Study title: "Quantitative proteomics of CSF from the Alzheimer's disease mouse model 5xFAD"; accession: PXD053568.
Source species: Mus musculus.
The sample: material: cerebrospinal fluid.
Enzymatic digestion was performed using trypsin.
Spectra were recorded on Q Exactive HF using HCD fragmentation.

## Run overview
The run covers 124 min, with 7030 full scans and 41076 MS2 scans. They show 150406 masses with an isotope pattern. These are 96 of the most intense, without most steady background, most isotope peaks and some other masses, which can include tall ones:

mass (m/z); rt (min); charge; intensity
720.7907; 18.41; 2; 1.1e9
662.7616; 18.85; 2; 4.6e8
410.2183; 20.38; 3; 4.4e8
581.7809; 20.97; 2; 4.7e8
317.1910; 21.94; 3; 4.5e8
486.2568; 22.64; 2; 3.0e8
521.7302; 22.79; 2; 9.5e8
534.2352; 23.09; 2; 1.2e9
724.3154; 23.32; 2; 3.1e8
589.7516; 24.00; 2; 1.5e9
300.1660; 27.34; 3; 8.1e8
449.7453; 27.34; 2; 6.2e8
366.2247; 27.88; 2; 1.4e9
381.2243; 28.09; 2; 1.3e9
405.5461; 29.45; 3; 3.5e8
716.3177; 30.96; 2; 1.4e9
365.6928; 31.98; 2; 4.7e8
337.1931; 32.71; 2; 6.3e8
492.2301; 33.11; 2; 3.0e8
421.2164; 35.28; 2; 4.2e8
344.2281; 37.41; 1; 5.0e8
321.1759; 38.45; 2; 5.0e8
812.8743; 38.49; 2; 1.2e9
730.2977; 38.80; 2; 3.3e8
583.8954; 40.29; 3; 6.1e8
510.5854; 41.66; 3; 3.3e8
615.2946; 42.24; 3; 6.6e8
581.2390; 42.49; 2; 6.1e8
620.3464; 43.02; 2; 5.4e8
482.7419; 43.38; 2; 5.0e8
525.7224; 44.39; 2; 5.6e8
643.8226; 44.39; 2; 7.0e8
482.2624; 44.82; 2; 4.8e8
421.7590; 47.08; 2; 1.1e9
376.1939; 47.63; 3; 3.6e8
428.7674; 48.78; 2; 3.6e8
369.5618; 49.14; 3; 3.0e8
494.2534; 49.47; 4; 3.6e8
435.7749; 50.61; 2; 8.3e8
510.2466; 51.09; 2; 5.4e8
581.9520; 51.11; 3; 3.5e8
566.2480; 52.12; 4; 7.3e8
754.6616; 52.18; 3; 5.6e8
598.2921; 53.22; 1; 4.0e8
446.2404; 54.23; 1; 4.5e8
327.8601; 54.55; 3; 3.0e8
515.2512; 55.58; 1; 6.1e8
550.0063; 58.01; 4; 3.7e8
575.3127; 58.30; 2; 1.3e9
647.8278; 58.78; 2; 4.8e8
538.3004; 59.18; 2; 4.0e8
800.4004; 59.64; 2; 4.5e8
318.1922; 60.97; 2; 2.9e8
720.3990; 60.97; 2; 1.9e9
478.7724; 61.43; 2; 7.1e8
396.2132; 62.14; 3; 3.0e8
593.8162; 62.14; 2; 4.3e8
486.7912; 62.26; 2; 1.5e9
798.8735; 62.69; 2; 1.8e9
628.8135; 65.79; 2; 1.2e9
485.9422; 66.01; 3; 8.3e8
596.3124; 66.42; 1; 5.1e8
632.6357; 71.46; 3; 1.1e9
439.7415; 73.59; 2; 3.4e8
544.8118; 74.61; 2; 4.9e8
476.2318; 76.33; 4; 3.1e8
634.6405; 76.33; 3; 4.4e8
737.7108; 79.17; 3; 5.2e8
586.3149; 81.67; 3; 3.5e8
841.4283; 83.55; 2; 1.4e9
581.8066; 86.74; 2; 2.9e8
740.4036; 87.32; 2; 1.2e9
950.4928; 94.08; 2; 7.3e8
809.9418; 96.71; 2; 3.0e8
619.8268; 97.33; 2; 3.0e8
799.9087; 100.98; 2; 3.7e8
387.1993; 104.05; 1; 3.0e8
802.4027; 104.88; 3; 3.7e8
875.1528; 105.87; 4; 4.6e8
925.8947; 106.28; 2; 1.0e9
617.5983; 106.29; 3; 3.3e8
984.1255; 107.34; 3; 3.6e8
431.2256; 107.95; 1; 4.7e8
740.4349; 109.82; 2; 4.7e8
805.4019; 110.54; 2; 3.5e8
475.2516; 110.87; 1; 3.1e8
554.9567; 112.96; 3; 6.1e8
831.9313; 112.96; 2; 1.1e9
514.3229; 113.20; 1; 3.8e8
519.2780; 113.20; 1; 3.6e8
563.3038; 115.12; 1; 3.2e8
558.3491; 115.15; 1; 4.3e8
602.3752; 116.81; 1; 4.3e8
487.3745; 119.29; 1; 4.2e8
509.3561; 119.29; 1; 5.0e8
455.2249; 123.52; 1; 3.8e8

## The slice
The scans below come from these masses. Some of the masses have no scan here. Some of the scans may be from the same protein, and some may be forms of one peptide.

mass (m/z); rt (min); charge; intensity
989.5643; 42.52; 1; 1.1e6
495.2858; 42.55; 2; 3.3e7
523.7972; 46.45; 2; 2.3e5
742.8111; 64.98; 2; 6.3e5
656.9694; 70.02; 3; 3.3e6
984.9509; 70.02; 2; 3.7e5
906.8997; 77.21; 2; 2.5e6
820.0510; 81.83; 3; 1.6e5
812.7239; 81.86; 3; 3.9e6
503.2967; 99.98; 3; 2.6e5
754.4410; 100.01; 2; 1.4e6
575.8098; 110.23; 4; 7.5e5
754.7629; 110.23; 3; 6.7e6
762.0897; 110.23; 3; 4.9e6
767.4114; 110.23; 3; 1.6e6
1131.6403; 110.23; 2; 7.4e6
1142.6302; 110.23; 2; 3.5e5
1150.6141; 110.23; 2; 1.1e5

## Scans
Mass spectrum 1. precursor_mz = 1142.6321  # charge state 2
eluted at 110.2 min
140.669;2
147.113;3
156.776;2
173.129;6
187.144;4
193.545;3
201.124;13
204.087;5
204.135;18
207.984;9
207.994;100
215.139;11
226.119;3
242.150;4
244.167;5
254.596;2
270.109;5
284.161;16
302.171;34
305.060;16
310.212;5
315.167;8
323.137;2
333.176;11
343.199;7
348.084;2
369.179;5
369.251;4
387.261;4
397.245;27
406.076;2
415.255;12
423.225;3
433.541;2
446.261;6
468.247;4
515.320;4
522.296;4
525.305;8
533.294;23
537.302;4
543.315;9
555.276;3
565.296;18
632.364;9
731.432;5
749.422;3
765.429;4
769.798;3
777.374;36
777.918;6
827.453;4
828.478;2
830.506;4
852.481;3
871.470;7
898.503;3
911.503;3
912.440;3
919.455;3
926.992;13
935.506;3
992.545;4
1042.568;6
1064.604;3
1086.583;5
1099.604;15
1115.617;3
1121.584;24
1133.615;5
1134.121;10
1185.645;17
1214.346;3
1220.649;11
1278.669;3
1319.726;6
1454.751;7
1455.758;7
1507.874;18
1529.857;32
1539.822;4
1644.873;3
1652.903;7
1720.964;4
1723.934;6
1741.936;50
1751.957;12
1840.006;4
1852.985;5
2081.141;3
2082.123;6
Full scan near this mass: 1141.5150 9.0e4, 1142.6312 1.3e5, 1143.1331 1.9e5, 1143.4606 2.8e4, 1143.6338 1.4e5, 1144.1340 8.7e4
Leading candidate: SLTIQPDPIVVPGDVVVSLEGK with a sodium ion in place of a proton (+21.982 Da); the site is not settled (good)
Source protein: Ganglioside GM2 activator (Gm2a, Q60648)
Fragment matches: 1741.936 (y17), 302.171 (b3), 1529.857 (y15), 397.245 (b4-18), 1121.584 (y11), 533.294 (y5), 204.135 (y2), 284.161 (b3-18), 926.992 (y18-17^2+), 201.124 (b2), 1751.957 (b17), 415.255 (b4), 1220.649 (y12), 333.176 (y3), 215.139 (int(LT)), 1134.121 (precursor-17^2+), 632.364 (y6), 543.315 (b5), 315.167 (y3-18), 525.305 (b5-18), 343.199 (int(TIQ)), 1455.758 (b14 isotope), 1454.751 (b14), 1652.903 (b16), 871.470 (y17^2+), 173.129 (a2), 446.261 (y4), 1042.568 (y20^2+), 1319.726 (y13), 1723.934 (y17-18), 731.432 (y7), 1852.985 (y18-17), 1133.615 (precursor-18^2+), 310.212 (int(PIV)), 187.144 (int(LT-28)), 242.150 (int(IQ)), 387.261 (a4), 830.506 (y8), 515.320 (a5), 522.296 (int(PDPIV)), 765.429 (y15^2+), 147.113 (y1), 1644.873 (y16), 935.506 (y18^2+), 1064.604 (b10), 423.225 (int(PDPI)), 226.119 (int(QP))

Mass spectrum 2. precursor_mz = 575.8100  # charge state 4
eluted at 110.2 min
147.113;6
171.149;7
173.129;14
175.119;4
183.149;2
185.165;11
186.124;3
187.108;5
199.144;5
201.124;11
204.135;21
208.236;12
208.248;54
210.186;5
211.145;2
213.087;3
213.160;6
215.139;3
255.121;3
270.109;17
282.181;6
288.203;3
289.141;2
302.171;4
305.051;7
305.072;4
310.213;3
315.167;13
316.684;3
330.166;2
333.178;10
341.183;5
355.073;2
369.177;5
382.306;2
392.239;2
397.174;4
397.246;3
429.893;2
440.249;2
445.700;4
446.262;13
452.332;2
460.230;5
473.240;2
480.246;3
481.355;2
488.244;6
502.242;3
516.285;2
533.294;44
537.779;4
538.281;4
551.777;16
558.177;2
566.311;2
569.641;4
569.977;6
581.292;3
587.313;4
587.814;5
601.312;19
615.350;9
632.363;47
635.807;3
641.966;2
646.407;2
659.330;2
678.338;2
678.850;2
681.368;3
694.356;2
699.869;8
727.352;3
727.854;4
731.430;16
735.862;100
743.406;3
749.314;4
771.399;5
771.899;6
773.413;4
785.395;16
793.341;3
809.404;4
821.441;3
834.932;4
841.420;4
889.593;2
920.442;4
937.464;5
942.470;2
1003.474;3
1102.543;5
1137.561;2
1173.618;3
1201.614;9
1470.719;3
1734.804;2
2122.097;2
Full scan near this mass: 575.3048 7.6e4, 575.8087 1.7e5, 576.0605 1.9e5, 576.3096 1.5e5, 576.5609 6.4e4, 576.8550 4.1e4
Compared with scan 1, this peptide measures about 15.96 Da heavier. The peaks in common include that scan's b3, y1, y2, y3, y4, y5, y6 and y7. Shifted by that mass: scan 1's b14 to 1470.719.
Leading candidate: SLTIQPDPIVVPGDVVVSLEGK with a calcium ion in place of two protons (+37.947 Da); the site is not settled (good)
Source protein: Ganglioside GM2 activator (Gm2a, Q60648)
Fragment matches: 632.363 (y6), 533.294 (y5), 204.135 (y2), 270.109 (int(PGD)), 731.430 (y7), 173.129 (a2), 446.262 (y4), 315.167 (y3-18), 201.124 (b2), 333.178 (y3), 1201.614 (b11), 147.113 (y1), 1102.543 (b10), 369.177 (int(VPGD)), 187.108 (y2-17), 302.171 (b3), 1173.618 (a11), 310.213 (int(PIV)), 186.124 (y2-18), 1470.719 (b14), 397.246 (b4-18), 316.684 (y6^2+), 1003.474 (b9), 793.341 (b7), 440.249 (int(TIQP)), 330.166 (int(SLE))

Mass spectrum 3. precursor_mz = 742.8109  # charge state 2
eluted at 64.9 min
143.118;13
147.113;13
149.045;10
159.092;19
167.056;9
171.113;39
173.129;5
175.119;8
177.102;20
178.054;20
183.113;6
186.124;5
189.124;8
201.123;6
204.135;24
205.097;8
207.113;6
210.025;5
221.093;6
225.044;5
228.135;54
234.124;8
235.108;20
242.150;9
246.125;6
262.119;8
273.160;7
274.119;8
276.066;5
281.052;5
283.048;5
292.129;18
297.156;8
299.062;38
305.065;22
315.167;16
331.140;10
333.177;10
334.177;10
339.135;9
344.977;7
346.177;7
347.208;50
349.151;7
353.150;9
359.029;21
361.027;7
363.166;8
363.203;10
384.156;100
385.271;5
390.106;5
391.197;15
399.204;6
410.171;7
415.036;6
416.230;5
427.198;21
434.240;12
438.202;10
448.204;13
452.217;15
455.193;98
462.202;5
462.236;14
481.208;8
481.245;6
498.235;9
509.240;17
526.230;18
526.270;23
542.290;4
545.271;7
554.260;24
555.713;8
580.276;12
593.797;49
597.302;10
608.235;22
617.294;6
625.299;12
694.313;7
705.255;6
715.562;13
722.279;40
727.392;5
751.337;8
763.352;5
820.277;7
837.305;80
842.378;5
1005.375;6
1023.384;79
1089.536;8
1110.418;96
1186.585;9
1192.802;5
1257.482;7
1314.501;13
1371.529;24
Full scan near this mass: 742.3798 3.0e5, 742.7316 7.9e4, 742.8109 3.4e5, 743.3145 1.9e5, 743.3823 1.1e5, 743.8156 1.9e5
Leading candidate: LGGFSWDNC[Carbamidomethyl]DEGK (firm)
Source protein: Ganglioside GM2 activator (Gm2a, Q60648)
Fragment matches: 1110.418 (y9), 837.305 (y7), 1023.384 (y8), 228.135 (b3), 722.279 (y6), 171.113 (b2), 204.135 (y2), 1371.529 (y12), 608.235 (y5), 159.092 (Imm-W), 292.129 (int(GFS)), 315.167 (y3-18), 462.236 (b5), 147.113 (y1), 143.118 (a2), 1314.501 (y11), 448.204 (y4), 434.240 (a5), 333.177 (y3), 262.119 (int(GGF)), 274.119 (int(GFS-18)), 555.713 (y9^2+), 820.277 (y7-17), 349.151 (int(GGFS)), 1257.482 (y10), 705.255 (y6-17), 1005.375 (y8-18), 186.124 (y2-18), 390.106 (int(DNC[Carbamidomethyl]))

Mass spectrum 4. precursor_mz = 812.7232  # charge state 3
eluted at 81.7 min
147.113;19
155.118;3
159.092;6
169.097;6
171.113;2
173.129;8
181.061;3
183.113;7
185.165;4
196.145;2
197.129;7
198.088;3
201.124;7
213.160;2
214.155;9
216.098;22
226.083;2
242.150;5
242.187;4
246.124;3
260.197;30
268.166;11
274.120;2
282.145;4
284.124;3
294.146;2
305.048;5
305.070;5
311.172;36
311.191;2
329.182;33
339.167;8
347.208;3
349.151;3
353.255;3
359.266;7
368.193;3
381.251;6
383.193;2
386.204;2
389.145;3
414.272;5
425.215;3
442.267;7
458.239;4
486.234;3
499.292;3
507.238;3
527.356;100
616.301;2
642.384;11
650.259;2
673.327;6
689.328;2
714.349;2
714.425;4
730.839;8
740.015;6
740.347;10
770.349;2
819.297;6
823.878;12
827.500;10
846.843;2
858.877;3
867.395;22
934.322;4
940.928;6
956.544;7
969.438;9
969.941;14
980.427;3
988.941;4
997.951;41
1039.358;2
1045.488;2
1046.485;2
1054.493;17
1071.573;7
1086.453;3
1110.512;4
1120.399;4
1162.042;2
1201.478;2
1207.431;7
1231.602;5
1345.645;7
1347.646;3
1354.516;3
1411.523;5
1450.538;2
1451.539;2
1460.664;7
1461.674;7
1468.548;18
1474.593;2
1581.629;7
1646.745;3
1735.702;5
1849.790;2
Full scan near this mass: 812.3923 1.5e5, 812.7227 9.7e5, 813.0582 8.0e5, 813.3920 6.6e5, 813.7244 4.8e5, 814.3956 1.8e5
Leading candidate: LSQLGGFSWDNC[Carbamidomethyl]DEGKDPAVIK (firm)
Source protein: Ganglioside GM2 activator (Gm2a, Q60648)
Fragment matches: 527.356 (y5), 997.951 (y18^2+), 311.172 (b3-18), 329.182 (b3), 260.197 (y2), 216.098 (int(SQ)), 867.395 (y15^2+), 147.113 (y1), 1054.493 (y19^2+), 969.941 (y17^2+ isotope), 823.878 (y14^2+), 268.166 (int(PAV)), 642.384 (y6), 827.500 (y8), 969.438 (y17^2+), 214.155 (int(QL-28)), 730.839 (y13^2+), 173.129 (a2), 1071.573 (y10), 1461.674 (y13 isotope), 956.544 (y9), 1460.664 (y13), 1345.645 (y12), 442.267 (b4), 201.124 (b2), 359.266 (y3), 183.113 (b2-18), 673.327 (y12^2+), 940.928 (y16^2+), 159.092 (Imm-W), 169.097 (int(PA)), 381.251 (int(PAVI)), 1231.602 (y11), 242.150 (int(QL)), 414.272 (a4), 185.165 (int(VI-28)), 242.187 (y2-18), 988.941 (y18-18^2+), 389.145 (int(SWD)), 198.088 (int(SQ-18)), 349.151 (int(GGFS)), 858.877 (y15-17^2+), 499.292 (b5), 246.124 (int(SW-28)), 1646.745 (y14), 284.124 (int(DPA)), 383.193 (int(DPAV)), 386.204 (int(SQLG)), 213.160 (int(VI)), 171.113 (int(LG)), 1162.042 (y21^2+), 274.120 (int(SW)), 1045.488 (y19-18^2+), 616.301 (y11^2+)

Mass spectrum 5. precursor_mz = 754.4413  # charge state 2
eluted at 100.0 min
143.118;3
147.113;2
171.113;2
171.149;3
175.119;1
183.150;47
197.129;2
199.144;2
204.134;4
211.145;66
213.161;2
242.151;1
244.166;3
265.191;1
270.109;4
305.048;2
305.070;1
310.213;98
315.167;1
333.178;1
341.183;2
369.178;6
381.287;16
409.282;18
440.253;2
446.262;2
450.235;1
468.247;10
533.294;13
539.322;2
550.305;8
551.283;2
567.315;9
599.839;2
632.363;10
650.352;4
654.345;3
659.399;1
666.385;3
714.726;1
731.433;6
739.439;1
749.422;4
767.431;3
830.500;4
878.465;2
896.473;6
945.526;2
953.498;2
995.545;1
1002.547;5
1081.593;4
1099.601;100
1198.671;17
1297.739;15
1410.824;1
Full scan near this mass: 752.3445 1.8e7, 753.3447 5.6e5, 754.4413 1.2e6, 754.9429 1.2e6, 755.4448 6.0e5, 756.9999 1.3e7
Against scan 1, the neutral mass is about 776.38 Da lighter. Recurring here: that scan's y1, y2, y3, y4, y5, y6, y7 and y8.
Leading candidate: PIVVPGDVVVSLEGK (firm)
Source protein: Ganglioside GM2 activator (Gm2a, Q60648)
Fragment matches: 1099.601 (y11), 310.213 (b3), 211.145 (b2), 183.150 (a2), 409.282 (b4), 1198.671 (y12), 381.287 (a4), 1297.739 (y13), 533.294 (y5), 632.363 (y6), 468.247 (int(PGDVV)), 567.315 (int(PGDVVV)), 550.305 (y11^2+), 369.178 (int(VPGD)), 731.433 (y7), 1002.547 (y10), 270.109 (int(PGD)), 830.500 (y8), 204.134 (y2), 1081.593 (y11-18), 171.149 (int(VV-28)), 213.161 (int(IV)), 599.839 (y12^2+), 197.129 (int(VP)), 446.262 (y4), 147.113 (y1), 199.144 (int(VV)), 945.526 (y9), 315.167 (y3-18), 1410.824 (y14), 333.178 (y3)

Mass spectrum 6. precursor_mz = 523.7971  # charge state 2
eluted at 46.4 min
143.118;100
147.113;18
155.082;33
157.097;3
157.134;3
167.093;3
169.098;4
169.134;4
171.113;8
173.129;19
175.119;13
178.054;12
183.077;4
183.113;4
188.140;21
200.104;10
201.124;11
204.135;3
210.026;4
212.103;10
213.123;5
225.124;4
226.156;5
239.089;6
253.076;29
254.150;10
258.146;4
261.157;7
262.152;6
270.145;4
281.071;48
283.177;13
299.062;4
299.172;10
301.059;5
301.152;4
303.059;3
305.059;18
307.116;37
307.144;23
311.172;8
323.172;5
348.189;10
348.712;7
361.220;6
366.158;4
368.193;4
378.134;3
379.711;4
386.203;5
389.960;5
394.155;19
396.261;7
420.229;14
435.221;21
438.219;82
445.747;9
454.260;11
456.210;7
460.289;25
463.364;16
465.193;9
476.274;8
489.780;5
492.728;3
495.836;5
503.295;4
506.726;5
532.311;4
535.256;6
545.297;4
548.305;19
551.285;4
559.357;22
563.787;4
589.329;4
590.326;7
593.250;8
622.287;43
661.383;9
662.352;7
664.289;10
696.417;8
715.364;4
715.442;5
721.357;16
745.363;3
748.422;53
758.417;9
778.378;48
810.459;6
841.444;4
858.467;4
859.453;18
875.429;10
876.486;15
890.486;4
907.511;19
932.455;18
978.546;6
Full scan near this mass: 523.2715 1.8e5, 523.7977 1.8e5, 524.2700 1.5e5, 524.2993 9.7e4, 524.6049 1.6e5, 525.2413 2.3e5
Leading candidate: [Carbamidomethyl]-IQSILSSGGK (good)
Source protein: Ganglioside GM2 activator (Gm2a, Q60648)
Fragment matches: 143.118 (a1), 748.422 (y8), 435.221 (y5), 548.305 (y6), 147.113 (y1), 859.453 (y9-17), 876.486 (y9), 299.172 (b2), 348.189 (y4), 661.383 (y7), 171.113 (b1), 261.157 (y3), 386.203 (b3), 368.193 (b3-18), 858.467 (y9-18), 204.135 (y2)

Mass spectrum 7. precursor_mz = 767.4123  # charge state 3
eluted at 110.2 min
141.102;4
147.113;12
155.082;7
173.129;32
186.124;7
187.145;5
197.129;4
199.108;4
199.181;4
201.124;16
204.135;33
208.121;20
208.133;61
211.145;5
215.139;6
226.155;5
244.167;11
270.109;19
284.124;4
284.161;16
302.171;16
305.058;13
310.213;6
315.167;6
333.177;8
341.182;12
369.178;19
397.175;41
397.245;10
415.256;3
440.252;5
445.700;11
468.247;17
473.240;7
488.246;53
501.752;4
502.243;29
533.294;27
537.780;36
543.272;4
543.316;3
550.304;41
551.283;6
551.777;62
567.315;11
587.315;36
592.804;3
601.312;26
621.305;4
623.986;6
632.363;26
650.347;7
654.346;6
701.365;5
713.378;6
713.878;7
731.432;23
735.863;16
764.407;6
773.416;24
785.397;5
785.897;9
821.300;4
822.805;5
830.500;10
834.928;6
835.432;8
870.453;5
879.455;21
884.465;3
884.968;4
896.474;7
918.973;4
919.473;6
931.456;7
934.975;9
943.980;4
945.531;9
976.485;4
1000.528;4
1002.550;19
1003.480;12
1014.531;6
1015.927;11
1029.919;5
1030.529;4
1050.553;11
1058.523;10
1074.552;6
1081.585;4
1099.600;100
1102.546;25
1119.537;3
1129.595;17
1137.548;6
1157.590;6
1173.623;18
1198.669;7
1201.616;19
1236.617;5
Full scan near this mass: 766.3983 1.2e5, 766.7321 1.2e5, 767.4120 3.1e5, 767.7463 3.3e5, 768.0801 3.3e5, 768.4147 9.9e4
Same neutral mass as scan 2, at another charge and at about the same time. A modification may sit on another residue here, which would move the fragments between the two sites. Shared peaks include that scan's b9, b11, y1, y2, y3, y5, y6 and y7.
Leading candidate: SLTIQPDPIVVPGDVVVSLEGK and a potassium ion in place of a proton (+37.956 Da), position not fixed by the fragments (good)
Source protein: Ganglioside GM2 activator (Gm2a, Q60648)
Fragment matches: 1099.600 (y11), 550.304 (y11^2+), 204.135 (y2), 173.129 (a2), 533.294 (y5), 632.363 (y6), 731.432 (y7), 879.455 (y17^2+), 270.109 (int(PGD)), 369.178 (int(VPGD)), 1201.616 (b11), 1002.550 (y10), 1173.623 (a11), 468.247 (int(PGDVV)), 302.171 (b3), 201.124 (b2), 284.161 (b3-18), 1003.480 (b9), 147.113 (y1), 1050.553 (y20^2+), 567.315 (int(PGDVVV)), 830.500 (y8), 397.245 (b4-18), 945.531 (y9), 934.975 (y18-17^2+), 333.177 (y3), 1198.669 (y12), 186.124 (y2-18), 310.213 (int(PIV)), 315.167 (y3-18), 870.453 (y17-18^2+), 440.252 (int(TIQP)), 1081.585 (y11-18), 415.256 (b4), 543.316 (b5)

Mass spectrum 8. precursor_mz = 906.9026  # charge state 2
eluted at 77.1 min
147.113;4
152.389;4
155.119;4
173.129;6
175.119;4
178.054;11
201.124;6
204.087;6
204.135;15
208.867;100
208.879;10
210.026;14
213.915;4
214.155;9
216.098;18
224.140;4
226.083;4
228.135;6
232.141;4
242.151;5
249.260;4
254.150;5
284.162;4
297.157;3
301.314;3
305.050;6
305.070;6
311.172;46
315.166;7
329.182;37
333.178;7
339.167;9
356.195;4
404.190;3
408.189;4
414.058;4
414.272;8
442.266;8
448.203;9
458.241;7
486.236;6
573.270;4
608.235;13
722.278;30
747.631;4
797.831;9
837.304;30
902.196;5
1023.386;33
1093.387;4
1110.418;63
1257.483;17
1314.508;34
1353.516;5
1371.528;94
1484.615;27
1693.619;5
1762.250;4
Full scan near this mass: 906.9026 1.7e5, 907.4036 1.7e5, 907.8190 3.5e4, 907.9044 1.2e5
Relative to scan 3, this peptide measures about 328.18 Da heavier. Shared peaks include scan 3's y5, y6, y7, y8, y9, y10, y11 and y12.
Leading candidate: LSQLGGFSWDNC[Carbamidomethyl]DEGK (firm)
Source protein: Ganglioside GM2 activator (Gm2a, Q60648)
Fragment matches: 1371.528 (y12), 1110.418 (y9), 311.172 (b3-18), 329.182 (b3), 1314.508 (y11), 1023.386 (y8), 837.304 (y7), 722.278 (y6), 1484.615 (y13), 216.098 (int(SQ)), 1257.483 (y10), 204.135 (y2), 608.235 (y5), 214.155 (int(QL-28)), 797.831 (y14-18^2+), 448.203 (y4), 442.266 (b4), 414.272 (a4), 315.166 (y3-18), 333.178 (y3), 201.124 (b2), 228.135 (int(LGG)), 173.129 (a2), 242.151 (int(QL)), 1353.516 (y12-18), 147.113 (y1), 356.195 (int(QLGG)), 1093.387 (y9-17)

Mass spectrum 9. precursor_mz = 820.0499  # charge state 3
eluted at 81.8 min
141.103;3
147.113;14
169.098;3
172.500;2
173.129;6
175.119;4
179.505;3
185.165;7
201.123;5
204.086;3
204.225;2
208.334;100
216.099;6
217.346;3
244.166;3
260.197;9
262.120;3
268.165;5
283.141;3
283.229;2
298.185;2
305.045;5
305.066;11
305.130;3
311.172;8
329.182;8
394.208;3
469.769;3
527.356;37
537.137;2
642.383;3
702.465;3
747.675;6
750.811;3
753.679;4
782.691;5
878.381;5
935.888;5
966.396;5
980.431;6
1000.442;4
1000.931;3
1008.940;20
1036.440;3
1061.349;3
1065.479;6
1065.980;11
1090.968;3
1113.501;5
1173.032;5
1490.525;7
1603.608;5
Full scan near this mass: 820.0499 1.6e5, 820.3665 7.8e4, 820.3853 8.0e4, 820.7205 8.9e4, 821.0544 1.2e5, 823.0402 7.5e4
Relative to scan 4, the neutral mass is about 21.98 Da heavier. Shared peaks include scan 4's b2, b3, y1, y2, y5 and y6. Moved by the same mass, divided by the ion's charge: that scan's y15^2+ to 878.381, y17^2+ to 980.431, y18^2+ to 1008.940, y19^2+ to 1065.479, y21^2+ to 1173.032.
Leading candidate: LSQLGGFSWDNC[Carbamidomethyl]DEGKDPAVIK plus a sodium ion in place of a proton (+21.982 Da), site not determined (good)
Source protein: Ganglioside GM2 activator (Gm2a, Q60648)
Fragment matches: 527.356 (y5), 1008.940 (y18^2+), 147.113 (y1), 1065.980 (y19^2+ isotope), 260.197 (y2), 329.182 (b3), 311.172 (b3-18), 173.129 (a2), 1065.479 (y19^2+), 980.431 (y17^2+), 201.123 (b2), 1113.501 (b10), 966.396 (b17^2+), 878.381 (y15^2+), 268.165 (int(PAV)), 1173.032 (y21^2+), 642.383 (y6), 469.769 (y9-18^2+), 1090.968 (b20-18^2+), 262.120 (int(GGF))

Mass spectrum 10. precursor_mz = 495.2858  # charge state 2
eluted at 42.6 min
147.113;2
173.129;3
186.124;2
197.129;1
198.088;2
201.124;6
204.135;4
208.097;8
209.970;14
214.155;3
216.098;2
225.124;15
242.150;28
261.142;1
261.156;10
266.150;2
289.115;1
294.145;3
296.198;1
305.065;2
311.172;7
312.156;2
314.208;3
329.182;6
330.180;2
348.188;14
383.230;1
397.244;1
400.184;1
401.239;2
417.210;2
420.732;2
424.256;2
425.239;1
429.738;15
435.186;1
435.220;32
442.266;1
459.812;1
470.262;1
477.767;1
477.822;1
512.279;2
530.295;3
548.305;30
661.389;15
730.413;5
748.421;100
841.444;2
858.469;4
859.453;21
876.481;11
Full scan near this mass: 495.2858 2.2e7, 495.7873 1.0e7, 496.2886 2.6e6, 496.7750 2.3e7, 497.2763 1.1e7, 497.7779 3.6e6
Against scan 6, the neutral mass is about 57.02 Da lighter. The peaks in common include scan 6's y2, y3, y4, y5, y6, y7, y8 and y9. Moved by the same mass: scan 6's b2 to 242.150, b3 to 329.182.
Leading candidate: IQSILSSGGK (firm)
Source protein: Ganglioside GM2 activator (Gm2a, Q60648)
Fragment matches: 748.421 (y8), 435.220 (y5), 548.305 (y6), 242.150 (b2), 859.453 (y9-17), 225.124 (b2-17), 429.738 (y9-18^2+), 661.389 (y7), 348.188 (y4), 876.481 (y9), 261.156 (y3), 311.172 (b3-18), 201.124 (int(SI)), 329.182 (b3), 730.413 (y8-18), 858.469 (y9-18), 204.135 (y2), 314.208 (int(SIL)), 173.129 (int(SI-28)), 214.155 (a2), 530.295 (y6-18), 417.210 (y5-18), 216.098 (int(QS)), 312.156 (b3-17), 198.088 (int(QS-18)), 186.124 (y2-18), 147.113 (y1), 330.180 (y4-18), 401.239 (int(SILS)), 424.256 (b4-18), 425.239 (b4-17), 442.266 (b4), 296.198 (int(SIL-18)), 289.115 (int(SSGG))

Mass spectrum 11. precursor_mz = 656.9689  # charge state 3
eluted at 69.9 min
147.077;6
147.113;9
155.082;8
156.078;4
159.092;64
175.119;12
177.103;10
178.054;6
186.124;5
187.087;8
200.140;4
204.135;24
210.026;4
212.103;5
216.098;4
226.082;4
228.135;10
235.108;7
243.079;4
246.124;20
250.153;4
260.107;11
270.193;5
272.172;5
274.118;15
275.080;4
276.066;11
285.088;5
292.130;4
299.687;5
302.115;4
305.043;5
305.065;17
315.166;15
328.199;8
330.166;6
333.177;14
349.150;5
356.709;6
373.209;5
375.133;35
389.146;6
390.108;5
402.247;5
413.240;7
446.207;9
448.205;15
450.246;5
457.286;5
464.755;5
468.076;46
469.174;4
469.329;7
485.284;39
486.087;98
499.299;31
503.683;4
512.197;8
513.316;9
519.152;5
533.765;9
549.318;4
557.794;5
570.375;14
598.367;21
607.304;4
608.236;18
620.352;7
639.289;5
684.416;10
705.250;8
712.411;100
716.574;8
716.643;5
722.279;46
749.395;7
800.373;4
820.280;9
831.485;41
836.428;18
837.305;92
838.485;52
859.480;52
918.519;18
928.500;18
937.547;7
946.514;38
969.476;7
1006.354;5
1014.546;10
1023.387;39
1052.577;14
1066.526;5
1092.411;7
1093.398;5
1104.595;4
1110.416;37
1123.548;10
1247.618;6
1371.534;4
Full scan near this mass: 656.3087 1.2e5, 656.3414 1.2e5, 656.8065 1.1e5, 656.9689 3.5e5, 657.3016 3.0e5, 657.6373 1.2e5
Against scan 8, the neutral mass is about 156.09 Da heavier. Recurring here: that scan's y3, y4, y5, y6, y7, y8, y9 and y12. Moved by the same mass: scan 8's b3 to 485.284 (b4 here), b4 to 598.367 (b5 here).
Leading candidate: RLSQLGGFSWDNC[Carbamidomethyl]DEGK (firm)
Source protein: Ganglioside GM2 activator (Gm2a, Q60648)
Fragment matches: 712.411 (b7), 837.305 (y7), 159.092 (Imm-W), 859.480 (b8), 722.279 (y6), 831.485 (a8), 1023.387 (y8), 485.284 (b4), 946.514 (b9), 1110.416 (y9), 204.135 (y2), 598.367 (b5), 246.124 (int(SW-28)), 928.500 (b9-18), 918.519 (a9), 608.236 (y5), 274.118 (int(SW)), 448.205 (y4), 315.166 (y3-18), 333.177 (y3), 570.375 (a5), 276.066 (int(C[Carbamidomethyl]D)), 684.416 (a7), 228.135 (int(LGG)), 147.113 (y1), 820.280 (y7-17), 512.197 (y8^2+), 328.199 (b6^2+), 705.250 (y6-17), 235.108 (int(FS)), 1092.411 (y9-18), 389.146 (int(SWD)), 1247.618 (b11), 356.709 (b7^2+), 557.794 (b10-18^2+), 1093.398 (y9-17), 299.687 (b5^2+), 270.193 (b2), 1006.354 (y8-17), 464.755 (b9-18^2+), 390.108 (int(DNC[Carbamidomethyl])), 519.152 (int(NC[Carbamidomethyl]DE)), 349.150 (int(GGFS)), 457.286 (a4), 186.124 (y2-18), 292.130 (int(GFS)), 275.080 (int(NC[Carbamidomethyl])), 503.683 (y8-17^2+), 1371.534 (y12), 302.115 (int(WD)), 216.098 (int(SQ))
Looks chimeric with: VC[Carbamidomethyl]DVPLDQLPR, 2+, precursor 656.34. Ions: 175.119 (y1), 260.107 (b2), 272.172 (y2), 375.133 (b3), 513.316 (y4), 838.485 (y7), 937.547 (y8), 1052.577 (y9)

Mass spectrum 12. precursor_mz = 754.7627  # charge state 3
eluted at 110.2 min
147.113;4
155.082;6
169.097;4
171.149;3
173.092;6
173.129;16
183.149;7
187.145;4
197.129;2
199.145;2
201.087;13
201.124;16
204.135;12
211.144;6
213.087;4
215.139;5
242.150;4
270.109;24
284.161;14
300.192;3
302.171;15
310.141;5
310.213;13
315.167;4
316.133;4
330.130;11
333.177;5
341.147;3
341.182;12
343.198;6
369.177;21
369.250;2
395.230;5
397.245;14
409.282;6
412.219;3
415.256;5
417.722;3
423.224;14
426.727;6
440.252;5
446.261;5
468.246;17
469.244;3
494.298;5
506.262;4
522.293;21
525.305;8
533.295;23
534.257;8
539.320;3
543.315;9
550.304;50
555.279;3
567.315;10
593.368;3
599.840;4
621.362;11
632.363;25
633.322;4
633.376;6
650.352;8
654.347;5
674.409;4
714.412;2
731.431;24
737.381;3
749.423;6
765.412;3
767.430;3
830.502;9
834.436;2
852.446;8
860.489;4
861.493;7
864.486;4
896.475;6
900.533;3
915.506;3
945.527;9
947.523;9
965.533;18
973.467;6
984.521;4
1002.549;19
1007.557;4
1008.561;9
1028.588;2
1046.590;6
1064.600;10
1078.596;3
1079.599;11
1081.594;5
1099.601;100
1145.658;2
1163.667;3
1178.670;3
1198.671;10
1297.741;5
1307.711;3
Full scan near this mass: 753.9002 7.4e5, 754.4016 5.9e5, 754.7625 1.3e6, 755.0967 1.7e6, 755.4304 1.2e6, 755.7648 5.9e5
Relative to scan 1, the neutral mass is about 21.98 Da lighter. Shared peaks include scan 1's y1, y2, y3, y4, y5, y6, y7 and y8. Moved by the same mass, divided by the ion's charge: scan 1's y11 to 1099.601, y12 to 1198.671, y13 to 1297.741, y17^2+ to 860.489.
Leading candidate: SLTIQPDPIVVPGDVVVSLEGK (firm)
Source protein: Ganglioside GM2 activator (Gm2a, Q60648)
Fragment matches: 1099.601 (y11), 550.304 (y11^2+), 632.363 (y6), 731.431 (y7), 270.109 (int(PGD)), 533.295 (y5), 369.177 (int(VPGD)), 522.293 (int(PDPIV)), 1002.549 (y10), 965.533 (b9), 468.246 (int(PGDVV)), 201.124 (b2), 173.129 (a2), 302.171 (b3), 397.245 (b4-18), 284.161 (b3-18), 423.224 (int(PDPI)), 310.213 (int(PIV)), 204.135 (y2), 621.362 (int(PDPIVV)), 1079.599 (y21-17^2+), 567.315 (int(PGDVVV)), 1198.671 (y12), 1064.600 (b10), 945.527 (y9), 543.315 (b5), 830.502 (y8), 947.523 (b9-18), 852.446 (b8), 525.305 (b5-18), 183.149 (int(PI-28)), 409.282 (int(PIVV)), 155.082 (int(PG)), 211.144 (int(PI)), 343.198 (int(TIQ)), 1046.590 (b10-18), 440.252 (int(TIQP)), 333.177 (y3), 215.139 (int(LT)), 446.261 (y4), 415.256 (b4), 1081.594 (y11-18), 1297.741 (y13), 310.141 (int(PDP)), 860.489 (y17^2+), 187.145 (int(LT-28)), 213.087 (int(PD)), 147.113 (y1), 315.167 (y3-18), 599.840 (y12^2+), 242.150 (int(IQ)), 737.381 (b7-18), 341.147 (int(QPD)), 300.192 (int(VSL)), 1163.667 (b11), 171.149 (int(VV-28)), 915.506 (y18-18^2+), 834.436 (b8-18), 199.145 (int(VV)), 197.129 (int(VP)), 1145.658 (b11-18)
Looks chimeric with: AEEVAFWTELLAK, 2+, precursor 753.90. Ions: 201.087 (b2), 330.130 (b3), 674.409 (y6), 1007.557 (y8), 1078.596 (y9)

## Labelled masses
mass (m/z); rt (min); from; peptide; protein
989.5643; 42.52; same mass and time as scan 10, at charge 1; IQSILSSGGK; Gm2a
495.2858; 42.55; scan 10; IQSILSSGGK; Gm2a
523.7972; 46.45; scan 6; [Carbamidomethyl]-IQSILSSGGK; Gm2a
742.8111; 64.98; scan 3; LGGFSWDNC[Carbamidomethyl]DEGK; Gm2a
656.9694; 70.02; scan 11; RLSQLGGFSWDNC[Carbamidomethyl]DEGK; Gm2a
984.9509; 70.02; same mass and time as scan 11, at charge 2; RLSQLGGFSWDNC[Carbamidomethyl]DEGK; Gm2a
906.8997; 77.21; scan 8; LSQLGGFSWDNC[Carbamidomethyl]DEGK; Gm2a
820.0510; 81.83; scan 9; LSQLGGFSWDNC[Carbamidomethyl]DEGKDPAVIK + a sodium ion in place of a proton (+21.982 Da) (site open); Gm2a
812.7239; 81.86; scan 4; LSQLGGFSWDNC[Carbamidomethyl]DEGKDPAVIK; Gm2a
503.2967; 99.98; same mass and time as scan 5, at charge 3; PIVVPGDVVVSLEGK; Gm2a
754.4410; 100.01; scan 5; PIVVPGDVVVSLEGK; Gm2a
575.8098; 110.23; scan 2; SLTIQPDPIVVPGDVVVSLEGK, carrying a calcium ion in place of two protons (+37.947 Da) at an undetermined site; Gm2a
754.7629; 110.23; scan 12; SLTIQPDPIVVPGDVVVSLEGK; Gm2a
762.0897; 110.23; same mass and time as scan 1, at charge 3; SLTIQPDPIVVPGDVVVSLEGK, carrying a sodium ion in place of a proton (+21.982 Da) at an undetermined site; Gm2a
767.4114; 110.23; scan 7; SLTIQPDPIVVPGDVVVSLEGK with a potassium ion in place of a proton (+37.956 Da); the site is not settled; Gm2a
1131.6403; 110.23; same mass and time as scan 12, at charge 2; SLTIQPDPIVVPGDVVVSLEGK; Gm2a
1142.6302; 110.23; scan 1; SLTIQPDPIVVPGDVVVSLEGK and a sodium ion in place of a proton (+21.982 Da), position not fixed by the fragments; Gm2a
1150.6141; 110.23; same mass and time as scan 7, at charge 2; SLTIQPDPIVVPGDVVVSLEGK + a potassium ion in place of a proton (+37.956 Da) (site open); Gm2a

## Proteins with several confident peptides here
- Scans 1, 2, 3, 4, 5, 6, 7, 8, 9, 10, 11 and 12: 7 peptides of Ganglioside GM2 activator (Gm2a, Q60648). These scans cover residues 27-71 and 170-179 of its 193 residues.